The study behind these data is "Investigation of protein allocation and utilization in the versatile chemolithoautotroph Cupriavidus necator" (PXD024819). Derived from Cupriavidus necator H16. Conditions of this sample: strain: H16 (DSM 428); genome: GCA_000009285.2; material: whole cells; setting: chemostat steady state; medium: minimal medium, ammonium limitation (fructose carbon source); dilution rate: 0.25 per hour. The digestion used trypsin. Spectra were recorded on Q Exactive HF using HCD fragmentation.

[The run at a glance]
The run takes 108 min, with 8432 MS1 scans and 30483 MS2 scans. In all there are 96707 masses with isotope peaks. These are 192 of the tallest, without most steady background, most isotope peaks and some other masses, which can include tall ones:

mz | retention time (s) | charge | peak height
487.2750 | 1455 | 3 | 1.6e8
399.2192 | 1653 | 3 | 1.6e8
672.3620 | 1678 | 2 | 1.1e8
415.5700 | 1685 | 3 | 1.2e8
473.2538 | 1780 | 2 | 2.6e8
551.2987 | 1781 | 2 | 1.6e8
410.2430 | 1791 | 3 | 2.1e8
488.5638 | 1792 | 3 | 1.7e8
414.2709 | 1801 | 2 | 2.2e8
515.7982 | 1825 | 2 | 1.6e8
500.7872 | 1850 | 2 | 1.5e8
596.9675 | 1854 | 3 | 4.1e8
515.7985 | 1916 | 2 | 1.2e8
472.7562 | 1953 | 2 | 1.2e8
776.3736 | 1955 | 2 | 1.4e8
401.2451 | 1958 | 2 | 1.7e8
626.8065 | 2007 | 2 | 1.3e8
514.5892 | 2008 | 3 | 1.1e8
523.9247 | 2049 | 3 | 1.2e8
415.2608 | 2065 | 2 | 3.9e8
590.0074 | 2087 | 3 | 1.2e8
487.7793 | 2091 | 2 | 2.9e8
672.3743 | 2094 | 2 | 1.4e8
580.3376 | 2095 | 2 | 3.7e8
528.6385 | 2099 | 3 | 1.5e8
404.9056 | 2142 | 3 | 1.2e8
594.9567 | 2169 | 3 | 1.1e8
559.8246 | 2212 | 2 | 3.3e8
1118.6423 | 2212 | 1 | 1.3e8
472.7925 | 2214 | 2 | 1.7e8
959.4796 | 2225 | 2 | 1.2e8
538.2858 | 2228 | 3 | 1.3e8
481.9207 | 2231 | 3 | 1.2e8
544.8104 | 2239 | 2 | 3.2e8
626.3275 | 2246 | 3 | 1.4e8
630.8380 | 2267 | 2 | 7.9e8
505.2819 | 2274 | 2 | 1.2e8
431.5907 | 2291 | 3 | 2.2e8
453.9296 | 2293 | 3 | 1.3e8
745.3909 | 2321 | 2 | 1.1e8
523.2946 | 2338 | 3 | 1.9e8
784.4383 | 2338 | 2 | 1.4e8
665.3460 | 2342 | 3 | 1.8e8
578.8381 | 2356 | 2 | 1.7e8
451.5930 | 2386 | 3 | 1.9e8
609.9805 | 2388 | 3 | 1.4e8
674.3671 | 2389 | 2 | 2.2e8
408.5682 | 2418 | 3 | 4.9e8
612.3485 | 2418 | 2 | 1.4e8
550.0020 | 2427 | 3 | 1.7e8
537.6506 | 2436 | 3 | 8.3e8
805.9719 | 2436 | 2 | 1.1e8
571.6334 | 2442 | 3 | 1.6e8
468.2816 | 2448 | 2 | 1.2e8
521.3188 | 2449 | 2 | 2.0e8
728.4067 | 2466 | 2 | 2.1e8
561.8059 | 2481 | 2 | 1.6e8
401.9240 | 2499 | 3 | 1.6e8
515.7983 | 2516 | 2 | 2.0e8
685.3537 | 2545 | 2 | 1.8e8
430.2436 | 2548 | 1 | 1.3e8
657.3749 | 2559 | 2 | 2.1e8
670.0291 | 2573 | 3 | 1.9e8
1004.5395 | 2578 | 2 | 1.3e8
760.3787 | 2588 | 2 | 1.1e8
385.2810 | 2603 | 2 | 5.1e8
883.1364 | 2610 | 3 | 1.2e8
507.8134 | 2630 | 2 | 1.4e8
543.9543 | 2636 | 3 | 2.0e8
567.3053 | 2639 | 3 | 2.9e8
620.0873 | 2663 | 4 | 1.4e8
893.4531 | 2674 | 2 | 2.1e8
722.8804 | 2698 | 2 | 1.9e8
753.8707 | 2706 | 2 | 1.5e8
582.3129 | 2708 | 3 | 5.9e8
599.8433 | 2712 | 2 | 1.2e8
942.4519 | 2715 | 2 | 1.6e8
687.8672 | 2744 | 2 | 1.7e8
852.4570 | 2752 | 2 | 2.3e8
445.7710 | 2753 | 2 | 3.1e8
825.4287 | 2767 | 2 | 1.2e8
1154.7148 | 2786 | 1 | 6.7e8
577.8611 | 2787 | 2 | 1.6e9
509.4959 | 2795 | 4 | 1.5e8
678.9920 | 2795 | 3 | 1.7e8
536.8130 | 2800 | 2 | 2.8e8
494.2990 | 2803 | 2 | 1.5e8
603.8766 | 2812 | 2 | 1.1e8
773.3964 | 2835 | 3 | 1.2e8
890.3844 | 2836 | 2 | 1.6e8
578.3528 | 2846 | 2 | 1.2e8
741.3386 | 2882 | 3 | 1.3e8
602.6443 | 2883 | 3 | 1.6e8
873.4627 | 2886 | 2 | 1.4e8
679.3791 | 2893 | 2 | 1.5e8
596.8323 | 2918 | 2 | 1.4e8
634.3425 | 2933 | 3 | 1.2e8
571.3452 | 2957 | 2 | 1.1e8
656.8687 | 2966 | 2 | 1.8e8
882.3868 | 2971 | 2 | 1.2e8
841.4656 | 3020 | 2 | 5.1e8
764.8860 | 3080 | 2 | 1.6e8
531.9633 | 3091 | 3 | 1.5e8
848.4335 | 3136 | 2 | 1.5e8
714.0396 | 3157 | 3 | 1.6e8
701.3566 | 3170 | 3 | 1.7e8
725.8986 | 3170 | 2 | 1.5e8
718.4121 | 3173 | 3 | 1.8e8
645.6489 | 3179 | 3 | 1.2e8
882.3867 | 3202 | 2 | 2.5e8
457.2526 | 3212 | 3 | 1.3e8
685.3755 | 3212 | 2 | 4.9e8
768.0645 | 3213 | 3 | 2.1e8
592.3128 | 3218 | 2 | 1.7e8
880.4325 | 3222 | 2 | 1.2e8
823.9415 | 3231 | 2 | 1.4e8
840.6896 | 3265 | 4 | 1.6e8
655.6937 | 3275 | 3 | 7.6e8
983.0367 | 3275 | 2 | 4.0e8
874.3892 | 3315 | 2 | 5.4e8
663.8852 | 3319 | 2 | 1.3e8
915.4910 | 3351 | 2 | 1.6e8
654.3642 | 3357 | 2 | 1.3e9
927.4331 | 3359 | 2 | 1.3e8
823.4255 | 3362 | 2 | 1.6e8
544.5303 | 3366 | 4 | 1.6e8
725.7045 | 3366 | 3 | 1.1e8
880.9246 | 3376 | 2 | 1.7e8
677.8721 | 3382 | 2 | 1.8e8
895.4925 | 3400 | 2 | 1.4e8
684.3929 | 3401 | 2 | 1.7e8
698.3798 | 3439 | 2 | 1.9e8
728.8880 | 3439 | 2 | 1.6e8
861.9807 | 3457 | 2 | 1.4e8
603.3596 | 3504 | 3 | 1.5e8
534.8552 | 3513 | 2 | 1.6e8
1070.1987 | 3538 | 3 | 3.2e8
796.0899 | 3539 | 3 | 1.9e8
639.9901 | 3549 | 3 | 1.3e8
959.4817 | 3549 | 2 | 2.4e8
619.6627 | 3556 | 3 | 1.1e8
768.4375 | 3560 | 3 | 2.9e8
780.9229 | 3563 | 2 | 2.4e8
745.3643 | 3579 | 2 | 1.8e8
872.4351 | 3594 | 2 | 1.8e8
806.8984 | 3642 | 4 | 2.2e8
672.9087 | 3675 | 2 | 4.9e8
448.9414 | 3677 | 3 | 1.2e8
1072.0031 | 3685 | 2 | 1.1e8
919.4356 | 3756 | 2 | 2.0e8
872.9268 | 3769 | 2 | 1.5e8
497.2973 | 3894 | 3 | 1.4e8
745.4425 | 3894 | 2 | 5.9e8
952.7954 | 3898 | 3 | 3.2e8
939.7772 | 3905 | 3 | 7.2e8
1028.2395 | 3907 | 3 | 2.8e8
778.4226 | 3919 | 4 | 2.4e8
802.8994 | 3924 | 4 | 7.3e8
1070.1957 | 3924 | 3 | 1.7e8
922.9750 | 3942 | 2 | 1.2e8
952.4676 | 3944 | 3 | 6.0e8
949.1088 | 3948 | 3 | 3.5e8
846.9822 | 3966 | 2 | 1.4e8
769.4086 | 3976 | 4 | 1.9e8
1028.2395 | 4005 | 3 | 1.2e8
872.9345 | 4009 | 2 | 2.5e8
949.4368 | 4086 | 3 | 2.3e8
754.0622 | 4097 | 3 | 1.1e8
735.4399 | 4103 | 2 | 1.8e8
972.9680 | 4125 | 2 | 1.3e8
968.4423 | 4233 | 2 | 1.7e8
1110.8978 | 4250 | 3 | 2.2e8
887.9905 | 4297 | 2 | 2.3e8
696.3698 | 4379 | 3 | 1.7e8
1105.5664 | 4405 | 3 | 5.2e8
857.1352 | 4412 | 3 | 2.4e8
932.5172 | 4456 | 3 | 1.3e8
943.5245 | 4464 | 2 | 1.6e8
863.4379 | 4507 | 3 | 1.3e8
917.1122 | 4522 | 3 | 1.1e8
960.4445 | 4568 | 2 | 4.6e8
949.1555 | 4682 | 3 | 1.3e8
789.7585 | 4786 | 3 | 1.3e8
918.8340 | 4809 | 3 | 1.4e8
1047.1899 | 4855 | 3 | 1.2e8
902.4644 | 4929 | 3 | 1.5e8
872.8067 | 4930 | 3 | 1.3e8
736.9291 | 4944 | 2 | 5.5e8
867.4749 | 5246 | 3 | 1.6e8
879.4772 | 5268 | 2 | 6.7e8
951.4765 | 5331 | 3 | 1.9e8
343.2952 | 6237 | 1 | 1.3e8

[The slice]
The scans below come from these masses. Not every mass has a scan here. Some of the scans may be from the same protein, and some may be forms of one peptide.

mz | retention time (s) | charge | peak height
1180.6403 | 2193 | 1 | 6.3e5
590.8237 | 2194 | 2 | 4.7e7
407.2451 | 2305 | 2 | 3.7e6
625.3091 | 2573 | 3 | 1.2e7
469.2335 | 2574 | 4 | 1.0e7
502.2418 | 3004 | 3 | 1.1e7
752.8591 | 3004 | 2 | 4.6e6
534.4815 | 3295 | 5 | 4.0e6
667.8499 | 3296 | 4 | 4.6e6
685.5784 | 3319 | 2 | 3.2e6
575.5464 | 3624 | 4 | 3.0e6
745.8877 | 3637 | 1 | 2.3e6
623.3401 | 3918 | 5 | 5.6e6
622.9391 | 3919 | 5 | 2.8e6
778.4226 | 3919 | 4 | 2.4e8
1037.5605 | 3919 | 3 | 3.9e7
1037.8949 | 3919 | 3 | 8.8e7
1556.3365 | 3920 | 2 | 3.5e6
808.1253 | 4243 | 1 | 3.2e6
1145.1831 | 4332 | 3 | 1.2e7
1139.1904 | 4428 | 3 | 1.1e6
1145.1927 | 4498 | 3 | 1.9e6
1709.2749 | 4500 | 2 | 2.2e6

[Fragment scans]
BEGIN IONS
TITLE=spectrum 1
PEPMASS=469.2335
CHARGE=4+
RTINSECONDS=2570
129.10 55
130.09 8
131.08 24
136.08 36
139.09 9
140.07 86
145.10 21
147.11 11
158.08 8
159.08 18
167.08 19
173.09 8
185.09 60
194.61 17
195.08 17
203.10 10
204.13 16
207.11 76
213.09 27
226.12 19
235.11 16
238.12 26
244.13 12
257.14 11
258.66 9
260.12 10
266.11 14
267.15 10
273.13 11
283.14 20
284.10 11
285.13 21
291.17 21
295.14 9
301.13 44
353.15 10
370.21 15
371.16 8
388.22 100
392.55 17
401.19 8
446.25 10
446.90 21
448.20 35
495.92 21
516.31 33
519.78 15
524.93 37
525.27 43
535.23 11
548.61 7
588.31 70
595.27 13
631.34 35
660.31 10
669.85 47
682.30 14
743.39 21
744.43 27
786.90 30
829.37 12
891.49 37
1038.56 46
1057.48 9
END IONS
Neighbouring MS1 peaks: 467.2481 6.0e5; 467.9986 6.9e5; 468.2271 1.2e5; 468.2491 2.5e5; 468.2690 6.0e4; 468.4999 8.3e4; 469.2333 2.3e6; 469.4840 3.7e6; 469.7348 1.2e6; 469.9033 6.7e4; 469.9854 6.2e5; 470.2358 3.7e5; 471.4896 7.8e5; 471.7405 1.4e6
Interpreted peaks: y1+ +K = 147.11, y2+ +G = 204.13, y3+ +S = 291.17, y4+ +P = 388.22, y4++ = 194.61, y5+ +K = 516.31, y5++ = 258.66, y6+ +D = 631.34, y8+ +FL = 891.49, y8++ = 446.25, y9+ +F = 1038.56, y9++ = 519.78, y10++ +H = 588.31, y10+++ = 392.55, y11++ +Y = 669.85, y11+++ = 446.90, y12++ +F = 743.39, y12+++ = 495.92, y13++ +S = 786.90, y13+++ = 524.93, y14+++ +A = 548.61, y1-H2O+ = 129.10, y1-NH3+ = 130.09, y4-H2O+ = 370.21, b2-H2O+ = 213.09, b4-H2O+ = 371.16, a2+ = 203.10, int. AS-CO = 131.08, int. TA-CO = 145.10, int. AS = 159.08, int. PS-H2O = 167.08, int. TA = 173.09, int. PS = 185.09, int. SF-CO = 207.11, int. SF = 235.11, int. DK = 244.13, int. HF-CO = 257.14, int. TAS = 260.12, int. FF-CO = 267.15, int. YH-CO = 273.13, int. HF = 285.13, int. FF = 295.14, int. YH = 301.13, int. FYH = 448.20, int. SFYH = 535.23, int. FYHF = 595.27, imm. Y = 136.08, y13+++ isotope = 525.27
Peptide matches:
#1 ETASFYHFFLDKPSGK	99%

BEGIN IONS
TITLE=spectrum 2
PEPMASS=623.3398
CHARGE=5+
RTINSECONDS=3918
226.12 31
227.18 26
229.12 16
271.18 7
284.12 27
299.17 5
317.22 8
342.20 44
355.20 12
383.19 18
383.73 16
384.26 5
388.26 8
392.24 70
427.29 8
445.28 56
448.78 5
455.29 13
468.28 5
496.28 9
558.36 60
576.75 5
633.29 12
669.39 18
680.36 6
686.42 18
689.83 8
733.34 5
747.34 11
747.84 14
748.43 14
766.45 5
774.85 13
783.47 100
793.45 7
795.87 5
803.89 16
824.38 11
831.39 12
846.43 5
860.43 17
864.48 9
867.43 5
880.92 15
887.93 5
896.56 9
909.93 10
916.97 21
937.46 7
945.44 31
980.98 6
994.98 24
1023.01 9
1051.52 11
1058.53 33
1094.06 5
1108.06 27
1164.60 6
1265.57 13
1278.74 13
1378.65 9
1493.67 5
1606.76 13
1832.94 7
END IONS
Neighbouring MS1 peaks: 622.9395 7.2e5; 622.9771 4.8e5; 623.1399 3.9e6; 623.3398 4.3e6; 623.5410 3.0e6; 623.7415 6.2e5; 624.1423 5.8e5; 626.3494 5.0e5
Interpreted peaks: y3+ +GLK = 317.22, y4+ +A = 388.26, y5+ +G = 445.28, y6+ +L = 558.36, y7+ +Q = 686.42, y8+ +P = 783.47, y8++ = 392.24, y9+ +L = 896.56, y9++ = 448.78, y13+ = 1278.74, b2+ +LI = 227.18, b3+ +D = 342.20, b4+ +I = 455.29, b14++ = 860.43, b15+ +I = 1832.94, b15++ = 916.97, b17++ +PD = 1023.01, b18++ +A = 1058.53, b19++ +V = 1108.06, b20++ +L = 1164.60, y7-NH3+ = 669.39, y8-NH3+ = 766.45, y8-NH3++ = 383.73, a4+ = 427.29, int. PQ = 226.12, int. ID = 229.12, int. PDA = 284.12, int. QLG = 299.17, int. PDAV = 383.19, int. PDAVL = 496.28
Peptide matches:
#1 LIDILWDVQHEYGHIPDAVLPQLGAGLK at M+2	99%

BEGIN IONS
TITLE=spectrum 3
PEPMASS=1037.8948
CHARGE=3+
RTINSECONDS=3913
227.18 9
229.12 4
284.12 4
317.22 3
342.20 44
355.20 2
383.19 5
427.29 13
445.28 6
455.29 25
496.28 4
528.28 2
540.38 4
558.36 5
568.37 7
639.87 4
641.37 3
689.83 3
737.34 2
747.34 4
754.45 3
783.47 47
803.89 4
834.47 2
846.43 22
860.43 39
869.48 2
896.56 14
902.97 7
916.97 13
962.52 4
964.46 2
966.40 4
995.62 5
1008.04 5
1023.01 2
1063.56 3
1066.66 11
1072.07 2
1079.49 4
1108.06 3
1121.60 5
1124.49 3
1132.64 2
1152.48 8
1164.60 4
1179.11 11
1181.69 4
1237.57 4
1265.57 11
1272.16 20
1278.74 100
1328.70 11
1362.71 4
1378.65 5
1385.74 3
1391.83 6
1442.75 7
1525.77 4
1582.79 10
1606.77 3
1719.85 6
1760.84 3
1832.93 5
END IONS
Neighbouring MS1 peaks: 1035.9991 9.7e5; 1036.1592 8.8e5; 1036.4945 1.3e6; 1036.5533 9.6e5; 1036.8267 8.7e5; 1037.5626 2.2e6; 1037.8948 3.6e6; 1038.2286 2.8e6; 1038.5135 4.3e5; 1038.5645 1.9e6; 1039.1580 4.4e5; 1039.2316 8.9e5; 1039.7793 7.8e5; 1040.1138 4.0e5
Interpreted peaks: y3+ +GLK = 317.22, y5+ +GA = 445.28, y6+ +L = 558.36, y8+ +PQ = 783.47, y9+ +L = 896.56, y10+ +V = 995.62, y11+ +A = 1066.66, y12+ +D = 1181.69, y13+ +P = 1278.74, y13++ = 639.87, y14+ +I = 1391.83, y19++ = 1008.04, y20++ +Q = 1072.07, y21++ +V = 1121.60, y22++ +D = 1179.11, y23++ +W = 1272.16, y24++ +L = 1328.70, y26++ +DI = 1442.75, b2+ +LI = 227.18, b3+ +D = 342.20, b4+ +I = 455.29, b5+ +L = 568.37, b6+ +W = 754.45, b7+ +D = 869.48, b11+ = 1362.71, b12+ +Y = 1525.77, b13+ +G = 1582.79, b14+ +H = 1719.85, b14++ = 860.43, b15+ +I = 1832.93, b15++ = 916.97, b17++ +PD = 1023.01, b19++ +AV = 1108.06, b20++ +L = 1164.60, y20-NH3++ = 1063.56, a4+ = 427.29, a5+ = 540.38, int. ID = 229.12, int. PDA = 284.12, int. PDAV = 383.19, int. PDAVL = 496.28, int. DILW = 528.28
Peptide matches:
#1 LIDILWDVQHEYGHIPDAVLPQLGAGLK at M+1	99%

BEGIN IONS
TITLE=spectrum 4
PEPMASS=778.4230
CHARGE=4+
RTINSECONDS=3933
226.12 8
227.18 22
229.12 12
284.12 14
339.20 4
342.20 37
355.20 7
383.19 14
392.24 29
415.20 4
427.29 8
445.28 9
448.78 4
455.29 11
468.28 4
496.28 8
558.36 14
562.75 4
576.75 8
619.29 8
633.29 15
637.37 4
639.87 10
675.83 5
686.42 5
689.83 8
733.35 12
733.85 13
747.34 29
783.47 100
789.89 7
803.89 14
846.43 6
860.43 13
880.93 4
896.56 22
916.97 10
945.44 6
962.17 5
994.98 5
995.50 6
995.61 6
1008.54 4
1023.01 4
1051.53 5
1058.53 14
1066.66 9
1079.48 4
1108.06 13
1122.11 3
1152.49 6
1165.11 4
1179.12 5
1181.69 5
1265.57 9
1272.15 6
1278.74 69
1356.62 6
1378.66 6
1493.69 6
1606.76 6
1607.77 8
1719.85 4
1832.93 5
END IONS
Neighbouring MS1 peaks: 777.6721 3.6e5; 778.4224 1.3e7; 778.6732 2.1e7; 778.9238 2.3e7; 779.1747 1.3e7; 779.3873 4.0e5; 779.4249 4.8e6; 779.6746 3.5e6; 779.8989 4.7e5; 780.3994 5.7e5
Interpreted peaks: y5+ = 445.28, y6+ +L = 558.36, y7+ +Q = 686.42, y8+ +P = 783.47, y8++ = 392.24, y9+ +L = 896.56, y9++ = 448.78, y11+ +AV = 1066.66, y12+ +D = 1181.69, y13+ +P = 1278.74, y13++ = 639.87, y22++ = 1179.12, y23++ +W = 1272.15, y26+++ +DIL = 962.17, b2+ +LI = 227.18, b3+ +D = 342.20, b4+ +I = 455.29, b14+ = 1719.85, b14++ = 860.43, b15+ +I = 1832.93, b15++ = 916.97, b17++ +PD = 1023.01, b18++ +A = 1058.53, b19++ +V = 1108.06, a4+ = 427.29, int. PQ = 226.12, int. ID = 229.12, int. PDA = 284.12, int. LPQ = 339.20, int. PDAV = 383.19, int. LWD = 415.20, int. PDAVL = 496.28
Peptide matches:
#1 LIDILWDVQHEYGHIPDAVLPQLGAGLK	99%

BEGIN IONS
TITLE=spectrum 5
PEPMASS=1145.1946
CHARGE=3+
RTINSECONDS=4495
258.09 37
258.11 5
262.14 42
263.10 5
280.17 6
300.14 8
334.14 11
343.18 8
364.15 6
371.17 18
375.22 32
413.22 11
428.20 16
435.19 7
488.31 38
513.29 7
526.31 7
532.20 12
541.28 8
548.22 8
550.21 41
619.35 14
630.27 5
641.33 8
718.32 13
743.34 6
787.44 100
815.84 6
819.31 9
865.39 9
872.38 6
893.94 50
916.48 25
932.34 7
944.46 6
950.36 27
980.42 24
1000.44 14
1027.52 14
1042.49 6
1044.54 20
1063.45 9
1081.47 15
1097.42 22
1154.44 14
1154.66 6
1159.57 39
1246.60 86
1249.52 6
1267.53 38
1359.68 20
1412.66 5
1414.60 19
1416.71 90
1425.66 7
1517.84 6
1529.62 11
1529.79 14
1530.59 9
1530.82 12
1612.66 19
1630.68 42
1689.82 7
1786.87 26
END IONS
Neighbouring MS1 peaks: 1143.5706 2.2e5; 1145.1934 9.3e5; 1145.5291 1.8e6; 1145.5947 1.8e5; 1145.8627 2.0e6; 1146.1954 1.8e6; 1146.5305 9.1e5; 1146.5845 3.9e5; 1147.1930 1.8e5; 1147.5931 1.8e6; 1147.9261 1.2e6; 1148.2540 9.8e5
Interpreted peaks: y2+ +DK = 262.14, y3+ +I = 375.22, y4+ +L = 488.31, y5+ +M = 619.35, y7+ +PA = 787.44, y8+ +E = 916.48, y9+ +Q = 1044.54, y10+ +D = 1159.57, y11+ +S = 1246.60, y12+ +L = 1359.68, y13+ +G = 1416.71, y14+ +I = 1529.79, y15+ +C(cam) = 1689.82, y16+ +P = 1786.87, y16++ = 893.94, y17++ +T = 944.46, b3+ +FGE = 334.14, b4+ +T = 435.19, b5+ +D = 550.21, y9-NH3+ = 1027.52, b5-H2O+ = 532.20, int. PC(cam) = 258.09, int. QE = 258.11, int. FD = 263.10, int. PAM = 300.14, int. FDT = 364.15, int. PC(cam)I = 371.17, int. PAML = 413.22, int. PC(cam)IG = 428.20, int. PAMLI = 526.31, int. PC(cam)IGL = 541.28, int. PAMLID = 641.33
Peptide matches:
#1 FGETDPNGM(ox)FGLFDTPC(cam)IGLSDQEPAMLIDK at M+2	60%
#2 FGETDPN(deam)GM(ox)FGLFDTPC(cam)IGLSDQEPAMLIDK at M+1	35%

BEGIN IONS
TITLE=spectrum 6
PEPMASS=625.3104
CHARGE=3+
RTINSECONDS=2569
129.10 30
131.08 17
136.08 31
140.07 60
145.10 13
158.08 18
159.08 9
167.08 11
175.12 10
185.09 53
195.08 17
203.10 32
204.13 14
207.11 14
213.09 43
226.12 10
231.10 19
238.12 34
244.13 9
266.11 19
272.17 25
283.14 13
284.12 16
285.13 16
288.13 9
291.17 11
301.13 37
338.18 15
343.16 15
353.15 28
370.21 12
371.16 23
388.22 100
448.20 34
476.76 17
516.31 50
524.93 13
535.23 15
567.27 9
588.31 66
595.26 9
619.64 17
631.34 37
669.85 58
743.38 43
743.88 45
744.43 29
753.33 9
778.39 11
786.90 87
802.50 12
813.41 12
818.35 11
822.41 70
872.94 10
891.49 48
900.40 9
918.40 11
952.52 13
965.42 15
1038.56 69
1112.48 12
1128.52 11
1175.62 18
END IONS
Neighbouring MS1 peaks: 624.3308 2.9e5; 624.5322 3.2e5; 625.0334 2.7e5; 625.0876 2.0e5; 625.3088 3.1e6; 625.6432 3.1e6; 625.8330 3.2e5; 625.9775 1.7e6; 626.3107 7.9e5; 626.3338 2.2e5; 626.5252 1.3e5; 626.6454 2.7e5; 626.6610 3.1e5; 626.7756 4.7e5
Same neutral mass as scan 1, at another charge and at about the same time. Recurring here: that scan's y6+, y8+, y9+, y10++, y11++, y12++, y13++ and y13+++.
Interpreted peaks: y2+ +GK = 204.13, y3+ +S = 291.17, y4+ +P = 388.22, y5+ +K = 516.31, y6+ +D = 631.34, y7+ +L = 744.43, y8+ +F = 891.49, y9+ +F = 1038.56, y10+ +H = 1175.62, y10++ = 588.31, y11++ +Y = 669.85, y12++ +F = 743.38, y13++ +S = 786.90, y13+++ = 524.93, y14++ +A = 822.41, y15++ +T = 872.94, b2+ +ET = 231.10, y1-H2O+ = 129.10, y4-H2O+ = 370.21, y14-H2O++ = 813.41, b2-H2O+ = 213.09, b3-H2O+ = 284.12, b4-H2O+ = 371.16, b7-H2O+ = 818.35, b8-H2O+ = 965.42, b9-H2O+ = 1112.48, a2+ = 203.10, int. AS-CO = 131.08, int. AS = 159.08, int. PS-H2O = 167.08, int. PS = 185.09, int. DK = 244.13, int. HF = 285.13, int. YH = 301.13, int. FYH = 448.20, int. SFYH = 535.23, int. FYHF = 595.26, imm. Y = 136.08, y12++ isotope = 743.88
Peptide matches:
#1 ETASFYHFFLDKPSGK	99%

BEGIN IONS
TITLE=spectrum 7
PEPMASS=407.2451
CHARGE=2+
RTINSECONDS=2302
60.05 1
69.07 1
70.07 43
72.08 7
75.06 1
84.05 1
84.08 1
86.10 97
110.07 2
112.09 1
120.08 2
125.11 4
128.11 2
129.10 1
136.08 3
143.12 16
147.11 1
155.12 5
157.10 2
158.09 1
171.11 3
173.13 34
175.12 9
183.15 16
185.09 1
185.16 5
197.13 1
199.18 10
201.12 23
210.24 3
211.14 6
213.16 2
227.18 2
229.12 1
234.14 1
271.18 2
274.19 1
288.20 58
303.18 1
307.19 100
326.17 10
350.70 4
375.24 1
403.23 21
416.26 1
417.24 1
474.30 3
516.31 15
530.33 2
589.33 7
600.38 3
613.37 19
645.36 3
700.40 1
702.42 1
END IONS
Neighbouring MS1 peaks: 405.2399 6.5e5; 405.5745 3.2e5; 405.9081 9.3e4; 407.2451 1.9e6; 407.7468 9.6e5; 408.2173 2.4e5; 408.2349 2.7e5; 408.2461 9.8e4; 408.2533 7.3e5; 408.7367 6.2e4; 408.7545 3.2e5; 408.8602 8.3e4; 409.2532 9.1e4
Interpreted peaks: y1+ +R = 175.12, y2+ +I = 288.20, y3+ +D = 403.23, y4+ +L = 516.31, y5+ +P = 613.37, y5++ = 307.19, y6+ +S = 700.40, y6++ = 350.70, b2+ +LS = 201.12, y1-NH3+ = 158.09, y2-NH3+ = 271.18, a2+ = 173.13, int. SP-CO = 157.10, int. PL-CO = 183.15, int. SP = 185.09, int. PL = 211.14, int. LD = 229.12, int. PLD = 326.17, imm. S = 60.05, imm. P = 70.07, imm. L/I = 86.10, imm. R-NH3 = 112.09
Peptide matches:
#1 LSPLDIR	99%

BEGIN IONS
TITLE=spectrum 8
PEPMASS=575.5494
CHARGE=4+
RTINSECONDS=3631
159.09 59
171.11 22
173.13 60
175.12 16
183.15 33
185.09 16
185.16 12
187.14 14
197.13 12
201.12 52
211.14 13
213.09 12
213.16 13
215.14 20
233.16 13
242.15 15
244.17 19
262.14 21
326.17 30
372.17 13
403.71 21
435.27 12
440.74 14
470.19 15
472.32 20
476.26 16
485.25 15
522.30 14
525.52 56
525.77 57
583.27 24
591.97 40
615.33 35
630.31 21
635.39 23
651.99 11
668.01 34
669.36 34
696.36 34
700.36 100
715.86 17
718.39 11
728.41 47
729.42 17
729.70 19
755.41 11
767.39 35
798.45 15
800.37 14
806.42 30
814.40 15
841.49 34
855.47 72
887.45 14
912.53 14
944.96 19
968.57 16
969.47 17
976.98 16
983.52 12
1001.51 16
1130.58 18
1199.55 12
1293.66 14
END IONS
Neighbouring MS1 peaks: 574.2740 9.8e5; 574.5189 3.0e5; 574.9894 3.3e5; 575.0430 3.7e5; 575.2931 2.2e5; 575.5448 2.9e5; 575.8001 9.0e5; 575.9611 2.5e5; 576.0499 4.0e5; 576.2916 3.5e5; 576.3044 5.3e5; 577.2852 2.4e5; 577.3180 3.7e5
Interpreted peaks: y2+ +DK = 262.14, y4+ +FL = 522.30, y5+ +F = 669.36, y6+ +H = 806.42, y6++ = 403.71, y7++ +Y = 485.25, y14++ = 887.45, y14+++ = 591.97, y15++ +D = 944.96, y15+++ = 630.31, y16++ +L = 1001.51, y16+++ = 668.01, y17+++ +P = 700.36, y17++++ = 525.52, b2+ +LS = 201.12, a2+ = 173.13, int. PLD = 326.17, y17++++ isotope = 525.77
Peptide matches:
#1 LSPLDIRETASFYHFFLDK	99%

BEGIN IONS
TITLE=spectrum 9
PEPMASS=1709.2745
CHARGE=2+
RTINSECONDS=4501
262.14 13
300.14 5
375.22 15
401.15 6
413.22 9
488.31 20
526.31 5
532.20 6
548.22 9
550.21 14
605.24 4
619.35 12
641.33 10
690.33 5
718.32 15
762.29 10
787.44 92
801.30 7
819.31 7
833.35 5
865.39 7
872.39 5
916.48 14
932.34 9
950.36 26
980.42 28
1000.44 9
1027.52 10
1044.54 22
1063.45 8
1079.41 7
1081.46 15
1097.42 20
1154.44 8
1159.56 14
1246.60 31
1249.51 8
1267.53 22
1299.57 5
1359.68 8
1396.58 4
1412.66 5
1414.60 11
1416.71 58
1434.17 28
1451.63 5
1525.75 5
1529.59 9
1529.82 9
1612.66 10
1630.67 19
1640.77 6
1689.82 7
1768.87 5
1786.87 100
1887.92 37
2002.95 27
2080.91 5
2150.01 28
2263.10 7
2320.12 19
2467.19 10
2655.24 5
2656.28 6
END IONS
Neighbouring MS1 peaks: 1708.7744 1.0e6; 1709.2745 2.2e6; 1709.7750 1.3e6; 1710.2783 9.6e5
Interpreted peaks: y2+ +DK = 262.14, y3+ +I = 375.22, y4+ +L = 488.31, y5+ +M = 619.35, y7+ +PA = 787.44, y8+ +E = 916.48, y9+ +Q = 1044.54, y10+ +D = 1159.56, y11+ +S = 1246.60, y12+ +L = 1359.68, y13+ +G = 1416.71, y15+ +C(cam)I = 1689.82, y16+ +P = 1786.87, y17+ +T = 1887.92, y18+ +D = 2002.95, y19+ +F = 2150.01, y20+ +L = 2263.10, y21+ +G = 2320.12, y22+ +F = 2467.19, y24+ +GM = 2655.24, y26++ +PN(deam) = 1434.17, b5+ = 550.21, b7+ +PN(deam) = 762.29, b8+ +G = 819.31, b9+ +M = 950.36, b10+ +F = 1097.42, b11+ +G = 1154.44, b12+ +L = 1267.53, b13+ +F = 1414.60, b15+ +DT = 1630.67, y9-NH3+ = 1027.52, y16-H2O+ = 1768.87, b5-H2O+ = 532.20, b8-H2O+ = 801.30, b9-H2O+ = 932.34, b10-H2O+ = 1079.41, b12-H2O+ = 1249.51, b13-H2O+ = 1396.58, b15-H2O+ = 1612.66, int. PAM = 300.14, int. PN(deam)GM = 401.15, int. PAML = 413.22, int. PAMLI = 526.31, int. PN(deam)GMF = 548.22, int. PN(deam)GMFG = 605.24, int. PAMLID = 641.33
Peptide matches:
#1 FGETDPN(deam)GMFGLFDTPC(cam)IGLSDQEPAMLIDK at M+1	90%

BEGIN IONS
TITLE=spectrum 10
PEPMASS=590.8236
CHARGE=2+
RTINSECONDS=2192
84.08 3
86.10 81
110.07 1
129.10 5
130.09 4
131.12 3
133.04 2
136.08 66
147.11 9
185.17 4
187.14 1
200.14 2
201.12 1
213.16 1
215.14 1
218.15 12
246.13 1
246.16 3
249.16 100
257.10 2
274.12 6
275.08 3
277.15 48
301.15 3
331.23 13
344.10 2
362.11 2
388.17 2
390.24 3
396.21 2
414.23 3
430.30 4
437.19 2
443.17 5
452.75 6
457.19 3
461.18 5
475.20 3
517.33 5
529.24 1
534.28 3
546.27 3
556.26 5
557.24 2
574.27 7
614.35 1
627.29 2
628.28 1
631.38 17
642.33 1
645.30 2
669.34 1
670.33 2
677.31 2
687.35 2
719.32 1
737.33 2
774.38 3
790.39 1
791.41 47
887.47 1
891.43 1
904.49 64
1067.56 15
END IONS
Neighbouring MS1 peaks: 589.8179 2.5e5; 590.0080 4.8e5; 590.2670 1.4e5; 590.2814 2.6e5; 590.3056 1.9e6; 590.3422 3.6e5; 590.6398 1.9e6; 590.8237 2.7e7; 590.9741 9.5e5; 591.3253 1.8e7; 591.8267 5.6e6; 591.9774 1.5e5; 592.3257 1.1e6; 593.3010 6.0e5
Interpreted peaks: y1+ +K = 147.11, y2+ +A = 218.15, y3+ +I = 331.23, y4+ +V = 430.30, y5+ +S = 517.33, y6+ +N = 631.38, y7+ +C(cam) = 791.41, y7++ = 396.21, y8+ +L = 904.49, y8++ = 452.75, y9+ +Y = 1067.56, y9++ = 534.28, b2+ +IY = 277.15, b3+ +L = 390.24, y1-H2O+ = 129.10, y1-NH3+ = 130.09, y2-H2O+ = 200.14, y2-NH3+ = 201.12, y6-NH3+ = 614.35, y7-NH3+ = 774.38, y8-NH3+ = 887.47, a2+ = 249.16, int. VI-CO = 185.17, int. VI = 213.16, int. LC(cam)-CO = 246.13, int. LC(cam) = 274.12, int. C(cam)N = 275.08, int. NSV = 301.15, int. C(cam)NS-H2O = 344.10, int. C(cam)NS = 362.11, int. LC(cam)N = 388.17, int. NSVI = 414.23, int. YLC(cam) = 437.19, int. C(cam)NSV = 461.18, int. LC(cam)NS = 475.20, imm. K-NH3 = 84.08, imm. L/I = 86.10, imm. C(cam) = 133.04, imm. Y = 136.08
Peptide matches:
#1 IYLC(cam)NSVIAK	99%

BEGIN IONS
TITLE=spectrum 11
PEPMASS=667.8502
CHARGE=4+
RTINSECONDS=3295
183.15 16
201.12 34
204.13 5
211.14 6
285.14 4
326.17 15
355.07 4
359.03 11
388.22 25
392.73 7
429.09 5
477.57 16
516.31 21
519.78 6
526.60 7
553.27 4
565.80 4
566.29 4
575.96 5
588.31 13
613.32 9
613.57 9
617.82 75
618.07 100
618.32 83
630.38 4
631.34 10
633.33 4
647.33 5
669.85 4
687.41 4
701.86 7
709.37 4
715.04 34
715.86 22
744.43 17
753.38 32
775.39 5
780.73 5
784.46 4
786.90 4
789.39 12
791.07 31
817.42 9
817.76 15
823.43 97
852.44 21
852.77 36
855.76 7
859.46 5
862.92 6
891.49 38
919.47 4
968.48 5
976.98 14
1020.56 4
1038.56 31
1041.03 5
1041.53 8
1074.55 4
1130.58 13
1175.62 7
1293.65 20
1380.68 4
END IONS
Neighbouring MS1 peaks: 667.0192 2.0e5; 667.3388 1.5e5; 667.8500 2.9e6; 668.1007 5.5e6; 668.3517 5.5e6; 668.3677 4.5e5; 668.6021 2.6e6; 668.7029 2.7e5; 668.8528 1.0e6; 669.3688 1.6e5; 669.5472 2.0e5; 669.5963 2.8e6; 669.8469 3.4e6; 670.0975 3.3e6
Against scan 8, the neutral mass is about 369.20 Da heavier. Recurring here: that scan's b2+. Moved by the same mass, divided by the ion's charge: scan 8's y2+ to 631.34 (y6+ here), y4+ to 891.49 (y8+ here), y5+ to 1038.56 (y9+ here), y6+ to 1175.62 (y10+ here), y6++ to 588.31 (y10++ here).
Interpreted peaks: y2+ +GK = 204.13, y4+ +PS = 388.22, y5+ +K = 516.31, y6+ +D = 631.34, y7+ +L = 744.43, y8+ +F = 891.49, y9+ +F = 1038.56, y9++ = 519.78, y10+ +H = 1175.62, y10++ = 588.31, y11++ +Y = 669.85, y13++ +SF = 786.90, y18+++ = 715.04, y19+++ +D = 753.38, y20+++ +L = 791.07, y21+++ +P = 823.43, y21++++ = 617.82, y22+++ +S = 852.44, b2+ +LS = 201.12, y9-H2O+ = 1020.56, int. PL-CO = 183.15, int. PL = 211.14, int. HF = 285.14, int. PLD = 326.17, y21++++ isotope = 618.07, y21++++ 2nd isotope = 618.32, y22+++ isotope = 852.77
Peptide matches:
#1 LSPLDIRETASFYHFFLDKPSGK	99%

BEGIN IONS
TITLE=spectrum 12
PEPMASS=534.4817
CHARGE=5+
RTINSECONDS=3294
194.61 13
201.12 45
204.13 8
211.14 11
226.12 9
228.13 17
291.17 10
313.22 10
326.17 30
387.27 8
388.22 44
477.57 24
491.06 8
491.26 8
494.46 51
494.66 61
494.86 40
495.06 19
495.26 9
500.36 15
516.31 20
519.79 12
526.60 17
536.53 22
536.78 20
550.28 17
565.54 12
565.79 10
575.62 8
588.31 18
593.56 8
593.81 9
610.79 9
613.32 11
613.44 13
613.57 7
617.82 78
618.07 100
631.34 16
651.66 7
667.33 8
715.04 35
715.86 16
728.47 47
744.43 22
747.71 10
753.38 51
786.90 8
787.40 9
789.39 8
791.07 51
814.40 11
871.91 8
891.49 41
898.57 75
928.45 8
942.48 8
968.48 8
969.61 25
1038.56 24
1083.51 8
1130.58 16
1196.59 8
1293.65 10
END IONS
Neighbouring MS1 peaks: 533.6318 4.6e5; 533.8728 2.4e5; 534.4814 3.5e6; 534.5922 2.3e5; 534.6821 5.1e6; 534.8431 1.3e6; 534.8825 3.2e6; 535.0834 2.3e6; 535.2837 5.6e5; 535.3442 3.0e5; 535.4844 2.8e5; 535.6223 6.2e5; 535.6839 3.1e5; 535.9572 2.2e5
Same neutral mass as scan 11, at another charge and at about the same time. The peaks in common include that scan's y8+, y9+, y9++, y10++, y13++, y18+++, y19+++ and y20+++.
Interpreted peaks: y2+ +GK = 204.13, y3+ +S = 291.17, y4+ +P = 388.22, y4++ = 194.61, y5+ +K = 516.31, y6+ +D = 631.34, y7+ +L = 744.43, y8+ +F = 891.49, y9+ +F = 1038.56, y9++ = 519.79, y10++ +H = 588.31, y13++ +SFY = 786.90, y18+++ = 715.04, y19+++ +D = 753.38, y20+++ +L = 791.07, y21^5 +P = 494.46, b2+ +LS = 201.12, y16-H2O++ = 928.45, int. PLD = 326.17, y21^5 isotope = 494.66, y21^5 2nd isotope = 494.86, y21^5 3rd isotope = 495.06, y13++ isotope = 787.40
Peptide matches:
#1 LSPLDIRETASFYHFFLDKPSGK	99%

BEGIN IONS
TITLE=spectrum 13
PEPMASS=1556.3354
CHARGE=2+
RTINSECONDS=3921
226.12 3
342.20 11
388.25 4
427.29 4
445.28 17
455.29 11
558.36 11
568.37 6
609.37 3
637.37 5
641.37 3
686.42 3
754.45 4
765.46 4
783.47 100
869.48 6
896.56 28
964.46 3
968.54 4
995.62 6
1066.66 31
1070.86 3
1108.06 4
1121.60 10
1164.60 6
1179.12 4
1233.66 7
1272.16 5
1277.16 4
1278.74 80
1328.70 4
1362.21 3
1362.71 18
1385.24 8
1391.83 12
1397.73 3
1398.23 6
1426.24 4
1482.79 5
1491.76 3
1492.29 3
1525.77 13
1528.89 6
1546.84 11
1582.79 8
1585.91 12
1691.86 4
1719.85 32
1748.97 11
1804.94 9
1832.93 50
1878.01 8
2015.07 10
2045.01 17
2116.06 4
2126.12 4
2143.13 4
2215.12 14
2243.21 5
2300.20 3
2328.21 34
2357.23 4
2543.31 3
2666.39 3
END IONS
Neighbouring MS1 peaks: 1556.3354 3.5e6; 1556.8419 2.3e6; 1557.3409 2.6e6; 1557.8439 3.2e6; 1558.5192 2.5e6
Interpreted peaks: y4+ = 388.25, y5+ +G = 445.28, y6+ +L = 558.36, y7+ +Q = 686.42, y8+ +P = 783.47, y9+ +L = 896.56, y10+ +V = 995.62, y11+ +A = 1066.66, y13+ +PD = 1278.74, y14+ +I = 1391.83, y15+ +H = 1528.89, y16+ +G = 1585.91, y17+ +Y = 1748.97, y18+ +E = 1878.01, y19+ +H = 2015.07, y20+ +Q = 2143.13, y21++ +V = 1121.60, y22+ +D = 2357.23, y22++ = 1179.12, y23+ +W = 2543.31, y23++ = 1272.16, y24++ +L = 1328.70, y25++ +I = 1385.24, b3+ +LID = 342.20, b4+ +I = 455.29, b5+ +L = 568.37, b6+ +W = 754.45, b7+ +D = 869.48, b8+ +V = 968.54, b10+ +QH = 1233.66, b11+ +E = 1362.71, b12+ +Y = 1525.77, b13+ +G = 1582.79, b14+ +H = 1719.85, b15+ +I = 1832.93, b17+ +PD = 2045.01, b18+ +A = 2116.06, b19+ +V = 2215.12, b19++ = 1108.06, b20+ +L = 2328.21, b20++ = 1164.60, b22++ +PQ = 1277.16, b23+ +L = 2666.39, b24++ +G = 1362.21, b25++ +A = 1397.73, b26++ +G = 1426.24, b27++ +L = 1482.79, y20-NH3+ = 2126.12, a4+ = 427.29, a14+ = 1691.86, a15+ = 1804.94, a20+ = 2300.20, prec-H2O++ = 1546.84, int. PQ = 226.12, b25++ isotope = 1398.23
Peptide matches:
#1 LIDILWDVQHEYGHIPDAVLPQLGAGLK at M+1	99%

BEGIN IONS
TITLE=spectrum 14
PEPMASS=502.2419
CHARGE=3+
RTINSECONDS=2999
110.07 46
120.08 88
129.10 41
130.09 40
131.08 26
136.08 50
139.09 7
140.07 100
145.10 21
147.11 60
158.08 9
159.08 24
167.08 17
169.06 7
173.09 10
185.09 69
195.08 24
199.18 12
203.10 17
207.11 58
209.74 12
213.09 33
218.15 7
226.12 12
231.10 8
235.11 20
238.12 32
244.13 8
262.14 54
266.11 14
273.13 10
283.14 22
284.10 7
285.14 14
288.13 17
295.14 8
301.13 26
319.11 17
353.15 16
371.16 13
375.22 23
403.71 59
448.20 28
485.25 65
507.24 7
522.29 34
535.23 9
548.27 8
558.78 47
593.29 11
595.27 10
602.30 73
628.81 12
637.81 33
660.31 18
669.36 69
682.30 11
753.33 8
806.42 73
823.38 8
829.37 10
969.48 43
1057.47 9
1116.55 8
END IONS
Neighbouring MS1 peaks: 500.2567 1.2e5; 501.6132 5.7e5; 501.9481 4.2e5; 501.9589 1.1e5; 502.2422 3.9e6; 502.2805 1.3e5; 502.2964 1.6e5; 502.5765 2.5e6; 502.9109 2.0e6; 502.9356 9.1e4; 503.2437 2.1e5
Compared with scan 1, this peptide measures about 369.20 Da lighter. Shared peaks include that scan's y1+. Shifted by that mass, divided by the ion's charge: scan 1's y6+ to 262.14 (y2+ here), y8+ to 522.29 (y4+ here), y9+ to 669.36 (y5+ here), y10++ to 403.71 (y6++ here), y11++ to 485.25 (y7++ here).
Interpreted peaks: y1+ +K = 147.11, y2+ +D = 262.14, y3+ +L = 375.22, y4+ +F = 522.29, y5+ +F = 669.36, y6+ +H = 806.42, y6++ = 403.71, y7+ +Y = 969.48, y7++ = 485.25, y8+ +F = 1116.55, y8++ = 558.78, y9++ +S = 602.30, y10++ +A = 637.81, b2+ +ET = 231.10, y1-H2O+ = 129.10, y1-NH3+ = 130.09, y2-H2O+ = 244.13, y9-H2O++ = 593.29, y10-H2O++ = 628.81, b2-H2O+ = 213.09, b4-H2O+ = 371.16, a2+ = 203.10, int. AS-CO = 131.08, int. TA-CO = 145.10, int. AS = 159.08, int. TA = 173.09, int. SF-CO = 207.11, int. SF = 235.11, int. YH-CO = 273.13, int. HF = 285.14, int. FF = 295.14, int. YH = 301.13, int. FYH = 448.20, int. SFYH = 535.23, int. FYHF = 595.27, imm. H = 110.07, imm. F = 120.08, imm. Y = 136.08
Peptide matches:
#1 ETASFYHFFLDK	99%

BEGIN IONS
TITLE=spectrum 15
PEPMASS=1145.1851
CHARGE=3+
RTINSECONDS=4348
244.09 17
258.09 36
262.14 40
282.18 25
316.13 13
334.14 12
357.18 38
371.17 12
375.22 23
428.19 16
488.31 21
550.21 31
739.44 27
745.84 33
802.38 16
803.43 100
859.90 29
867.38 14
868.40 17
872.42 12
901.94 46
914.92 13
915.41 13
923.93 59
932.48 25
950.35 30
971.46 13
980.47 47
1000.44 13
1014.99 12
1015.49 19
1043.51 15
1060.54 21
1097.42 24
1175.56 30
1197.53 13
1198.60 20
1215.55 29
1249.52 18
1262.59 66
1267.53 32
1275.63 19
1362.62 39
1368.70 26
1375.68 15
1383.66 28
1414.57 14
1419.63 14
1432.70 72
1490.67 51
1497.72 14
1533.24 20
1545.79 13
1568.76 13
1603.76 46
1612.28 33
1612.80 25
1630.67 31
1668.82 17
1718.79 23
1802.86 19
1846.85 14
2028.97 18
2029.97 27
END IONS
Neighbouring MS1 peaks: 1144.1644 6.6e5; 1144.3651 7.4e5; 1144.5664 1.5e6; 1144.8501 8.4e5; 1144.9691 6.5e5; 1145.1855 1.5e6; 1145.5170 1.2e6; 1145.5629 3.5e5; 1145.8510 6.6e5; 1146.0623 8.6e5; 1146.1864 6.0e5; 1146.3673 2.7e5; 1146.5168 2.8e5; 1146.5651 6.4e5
Interpreted peaks: y2+ +DK = 262.14, y3+ +I = 375.22, y4+ +L = 488.31, y7+ +PAM(ox) = 803.43, y8+ +E = 932.48, y9+ +Q = 1060.54, y10+ +D = 1175.56, y11+ +S = 1262.59, y12+ +L = 1375.68, y13+ +G = 1432.70, y14+ +I = 1545.79, y16+ +PC(cam) = 1802.86, y16++ = 901.94, b3+ +FGE = 334.14, b5+ +TD = 550.21, b9+ = 950.35, b10+ +F = 1097.42, b12+ +GL = 1267.53, b15+ +FDT = 1630.67, y7-CH4SO+ = 739.44, y9-NH3+ = 1043.51, y11-CH4SO+ = 1198.60, y13-CH4SO+ = 1368.70, y27-H2O++ = 1490.67, b3-H2O+ = 316.13, b12-H2O+ = 1249.52, int. DQ = 244.09, int. PC(cam) = 258.09, int. PC(cam)I = 371.17, int. PC(cam)IG = 428.19
Peptide matches:
#1 FGETDPN(deam)GMFGLFDTPC(cam)IGLSDQEPAM(ox)LIDK at M+1	90%

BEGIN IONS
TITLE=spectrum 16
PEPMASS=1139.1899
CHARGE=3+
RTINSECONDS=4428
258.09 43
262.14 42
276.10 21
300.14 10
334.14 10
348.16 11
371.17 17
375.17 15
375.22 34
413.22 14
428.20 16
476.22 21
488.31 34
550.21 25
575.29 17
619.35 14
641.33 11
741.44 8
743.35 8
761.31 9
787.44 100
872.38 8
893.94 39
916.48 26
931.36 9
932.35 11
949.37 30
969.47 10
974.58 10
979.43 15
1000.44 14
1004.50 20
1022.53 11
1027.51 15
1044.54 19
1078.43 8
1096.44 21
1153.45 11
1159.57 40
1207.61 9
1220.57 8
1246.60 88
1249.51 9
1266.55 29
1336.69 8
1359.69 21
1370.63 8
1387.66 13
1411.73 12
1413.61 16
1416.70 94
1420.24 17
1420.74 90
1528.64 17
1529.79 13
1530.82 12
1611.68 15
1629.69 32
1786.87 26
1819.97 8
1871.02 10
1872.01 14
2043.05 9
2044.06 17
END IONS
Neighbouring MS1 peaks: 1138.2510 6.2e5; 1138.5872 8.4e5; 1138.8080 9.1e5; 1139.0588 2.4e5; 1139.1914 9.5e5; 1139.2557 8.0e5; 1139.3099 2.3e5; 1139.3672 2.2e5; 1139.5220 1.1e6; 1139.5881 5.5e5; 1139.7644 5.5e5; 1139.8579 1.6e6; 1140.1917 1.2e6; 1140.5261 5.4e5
Interpreted peaks: y2+ +DK = 262.14, y3+ +I = 375.22, y4+ +L = 488.31, y5+ +M = 619.35, y7+ +PA = 787.44, y8+ +E = 916.48, y9+ +Q = 1044.54, y10+ +D = 1159.57, y11+ +S = 1246.60, y12+ +L = 1359.69, y13+ +G = 1416.70, y14+ +I = 1529.79, y16+ +PC(cam) = 1786.87, y16++ = 893.94, b3+ +FGE = 334.14, b5+ +TD = 550.21, b7+ +PN = 761.31, b9+ +GM = 949.37, b10+ +F = 1096.44, b11+ +G = 1153.45, b12+ +L = 1266.55, b13+ +F = 1413.61, b14+ +D = 1528.64, b15+ +T = 1629.69, y9-NH3+ = 1027.51, b9-H2O+ = 931.36, b9-NH3+ = 932.35, b10-H2O+ = 1078.43, b15-H2O+ = 1611.68, int. PC(cam) = 258.09, int. PAM = 300.14, int. PC(cam)I = 371.17, int. PAML = 413.22, int. PC(cam)IG = 428.20, int. PAMLID = 641.33
Peptide matches:
#1 FGETDPNGMFGLFDTPC(cam)IGLSDQEPAMLIDK	99%

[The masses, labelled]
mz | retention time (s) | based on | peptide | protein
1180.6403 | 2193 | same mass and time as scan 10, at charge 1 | IYLC(cam)NSVIAK | hoxF
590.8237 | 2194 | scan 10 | IYLC(cam)NSVIAK | hoxF
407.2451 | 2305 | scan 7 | LSPLDIR | hoxF
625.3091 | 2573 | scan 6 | ETASFYHFFLDKPSGK | hoxF
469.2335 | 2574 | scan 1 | ETASFYHFFLDKPSGK | hoxF
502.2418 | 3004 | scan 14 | ETASFYHFFLDK | hoxF
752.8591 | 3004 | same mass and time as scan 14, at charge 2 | ETASFYHFFLDK | hoxF
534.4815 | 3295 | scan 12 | LSPLDIRETASFYHFFLDKPSGK | hoxF
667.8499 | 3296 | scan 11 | LSPLDIRETASFYHFFLDKPSGK | hoxF
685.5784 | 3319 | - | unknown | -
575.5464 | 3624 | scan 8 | LSPLDIRETASFYHFFLDK | hoxF
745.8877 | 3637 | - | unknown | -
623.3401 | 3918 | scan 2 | LIDILWDVQHEYGHIPDAVLPQLGAGLK at M+2 | hoxF
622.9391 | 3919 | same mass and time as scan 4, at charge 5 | LIDILWDVQHEYGHIPDAVLPQLGAGLK | hoxF
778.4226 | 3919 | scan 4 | LIDILWDVQHEYGHIPDAVLPQLGAGLK | hoxF
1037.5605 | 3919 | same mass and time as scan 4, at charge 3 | LIDILWDVQHEYGHIPDAVLPQLGAGLK | hoxF
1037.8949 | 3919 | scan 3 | LIDILWDVQHEYGHIPDAVLPQLGAGLK at M+1 | hoxF
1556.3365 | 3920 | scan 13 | LIDILWDVQHEYGHIPDAVLPQLGAGLK at M+1 | hoxF
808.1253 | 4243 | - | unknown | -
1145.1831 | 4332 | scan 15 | FGETDPN(deam)GMFGLFDTPC(cam)IGLSDQEPAM(ox)LIDK at M+1 | hoxF
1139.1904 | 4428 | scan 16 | FGETDPNGMFGLFDTPC(cam)IGLSDQEPAMLIDK | hoxF
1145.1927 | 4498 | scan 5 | FGETDPNGM(ox)FGLFDTPC(cam)IGLSDQEPAMLIDK at M+2 (uncertain) | hoxF
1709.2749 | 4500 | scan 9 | FGETDPN(deam)GMFGLFDTPC(cam)IGLSDQEPAMLIDK at M+1 | hoxF

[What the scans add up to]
- Scans 1, 2, 3, 4, 5, 6, 7, 8, 9, 10, 11, 12, 13, 14, 15 and 16: 8 peptides of NAD-reducing hydrogenase HoxS subunit alpha (hoxF, P22317). These scans cover residues 19-69, 72-81 and 100-130 of its 602 residues.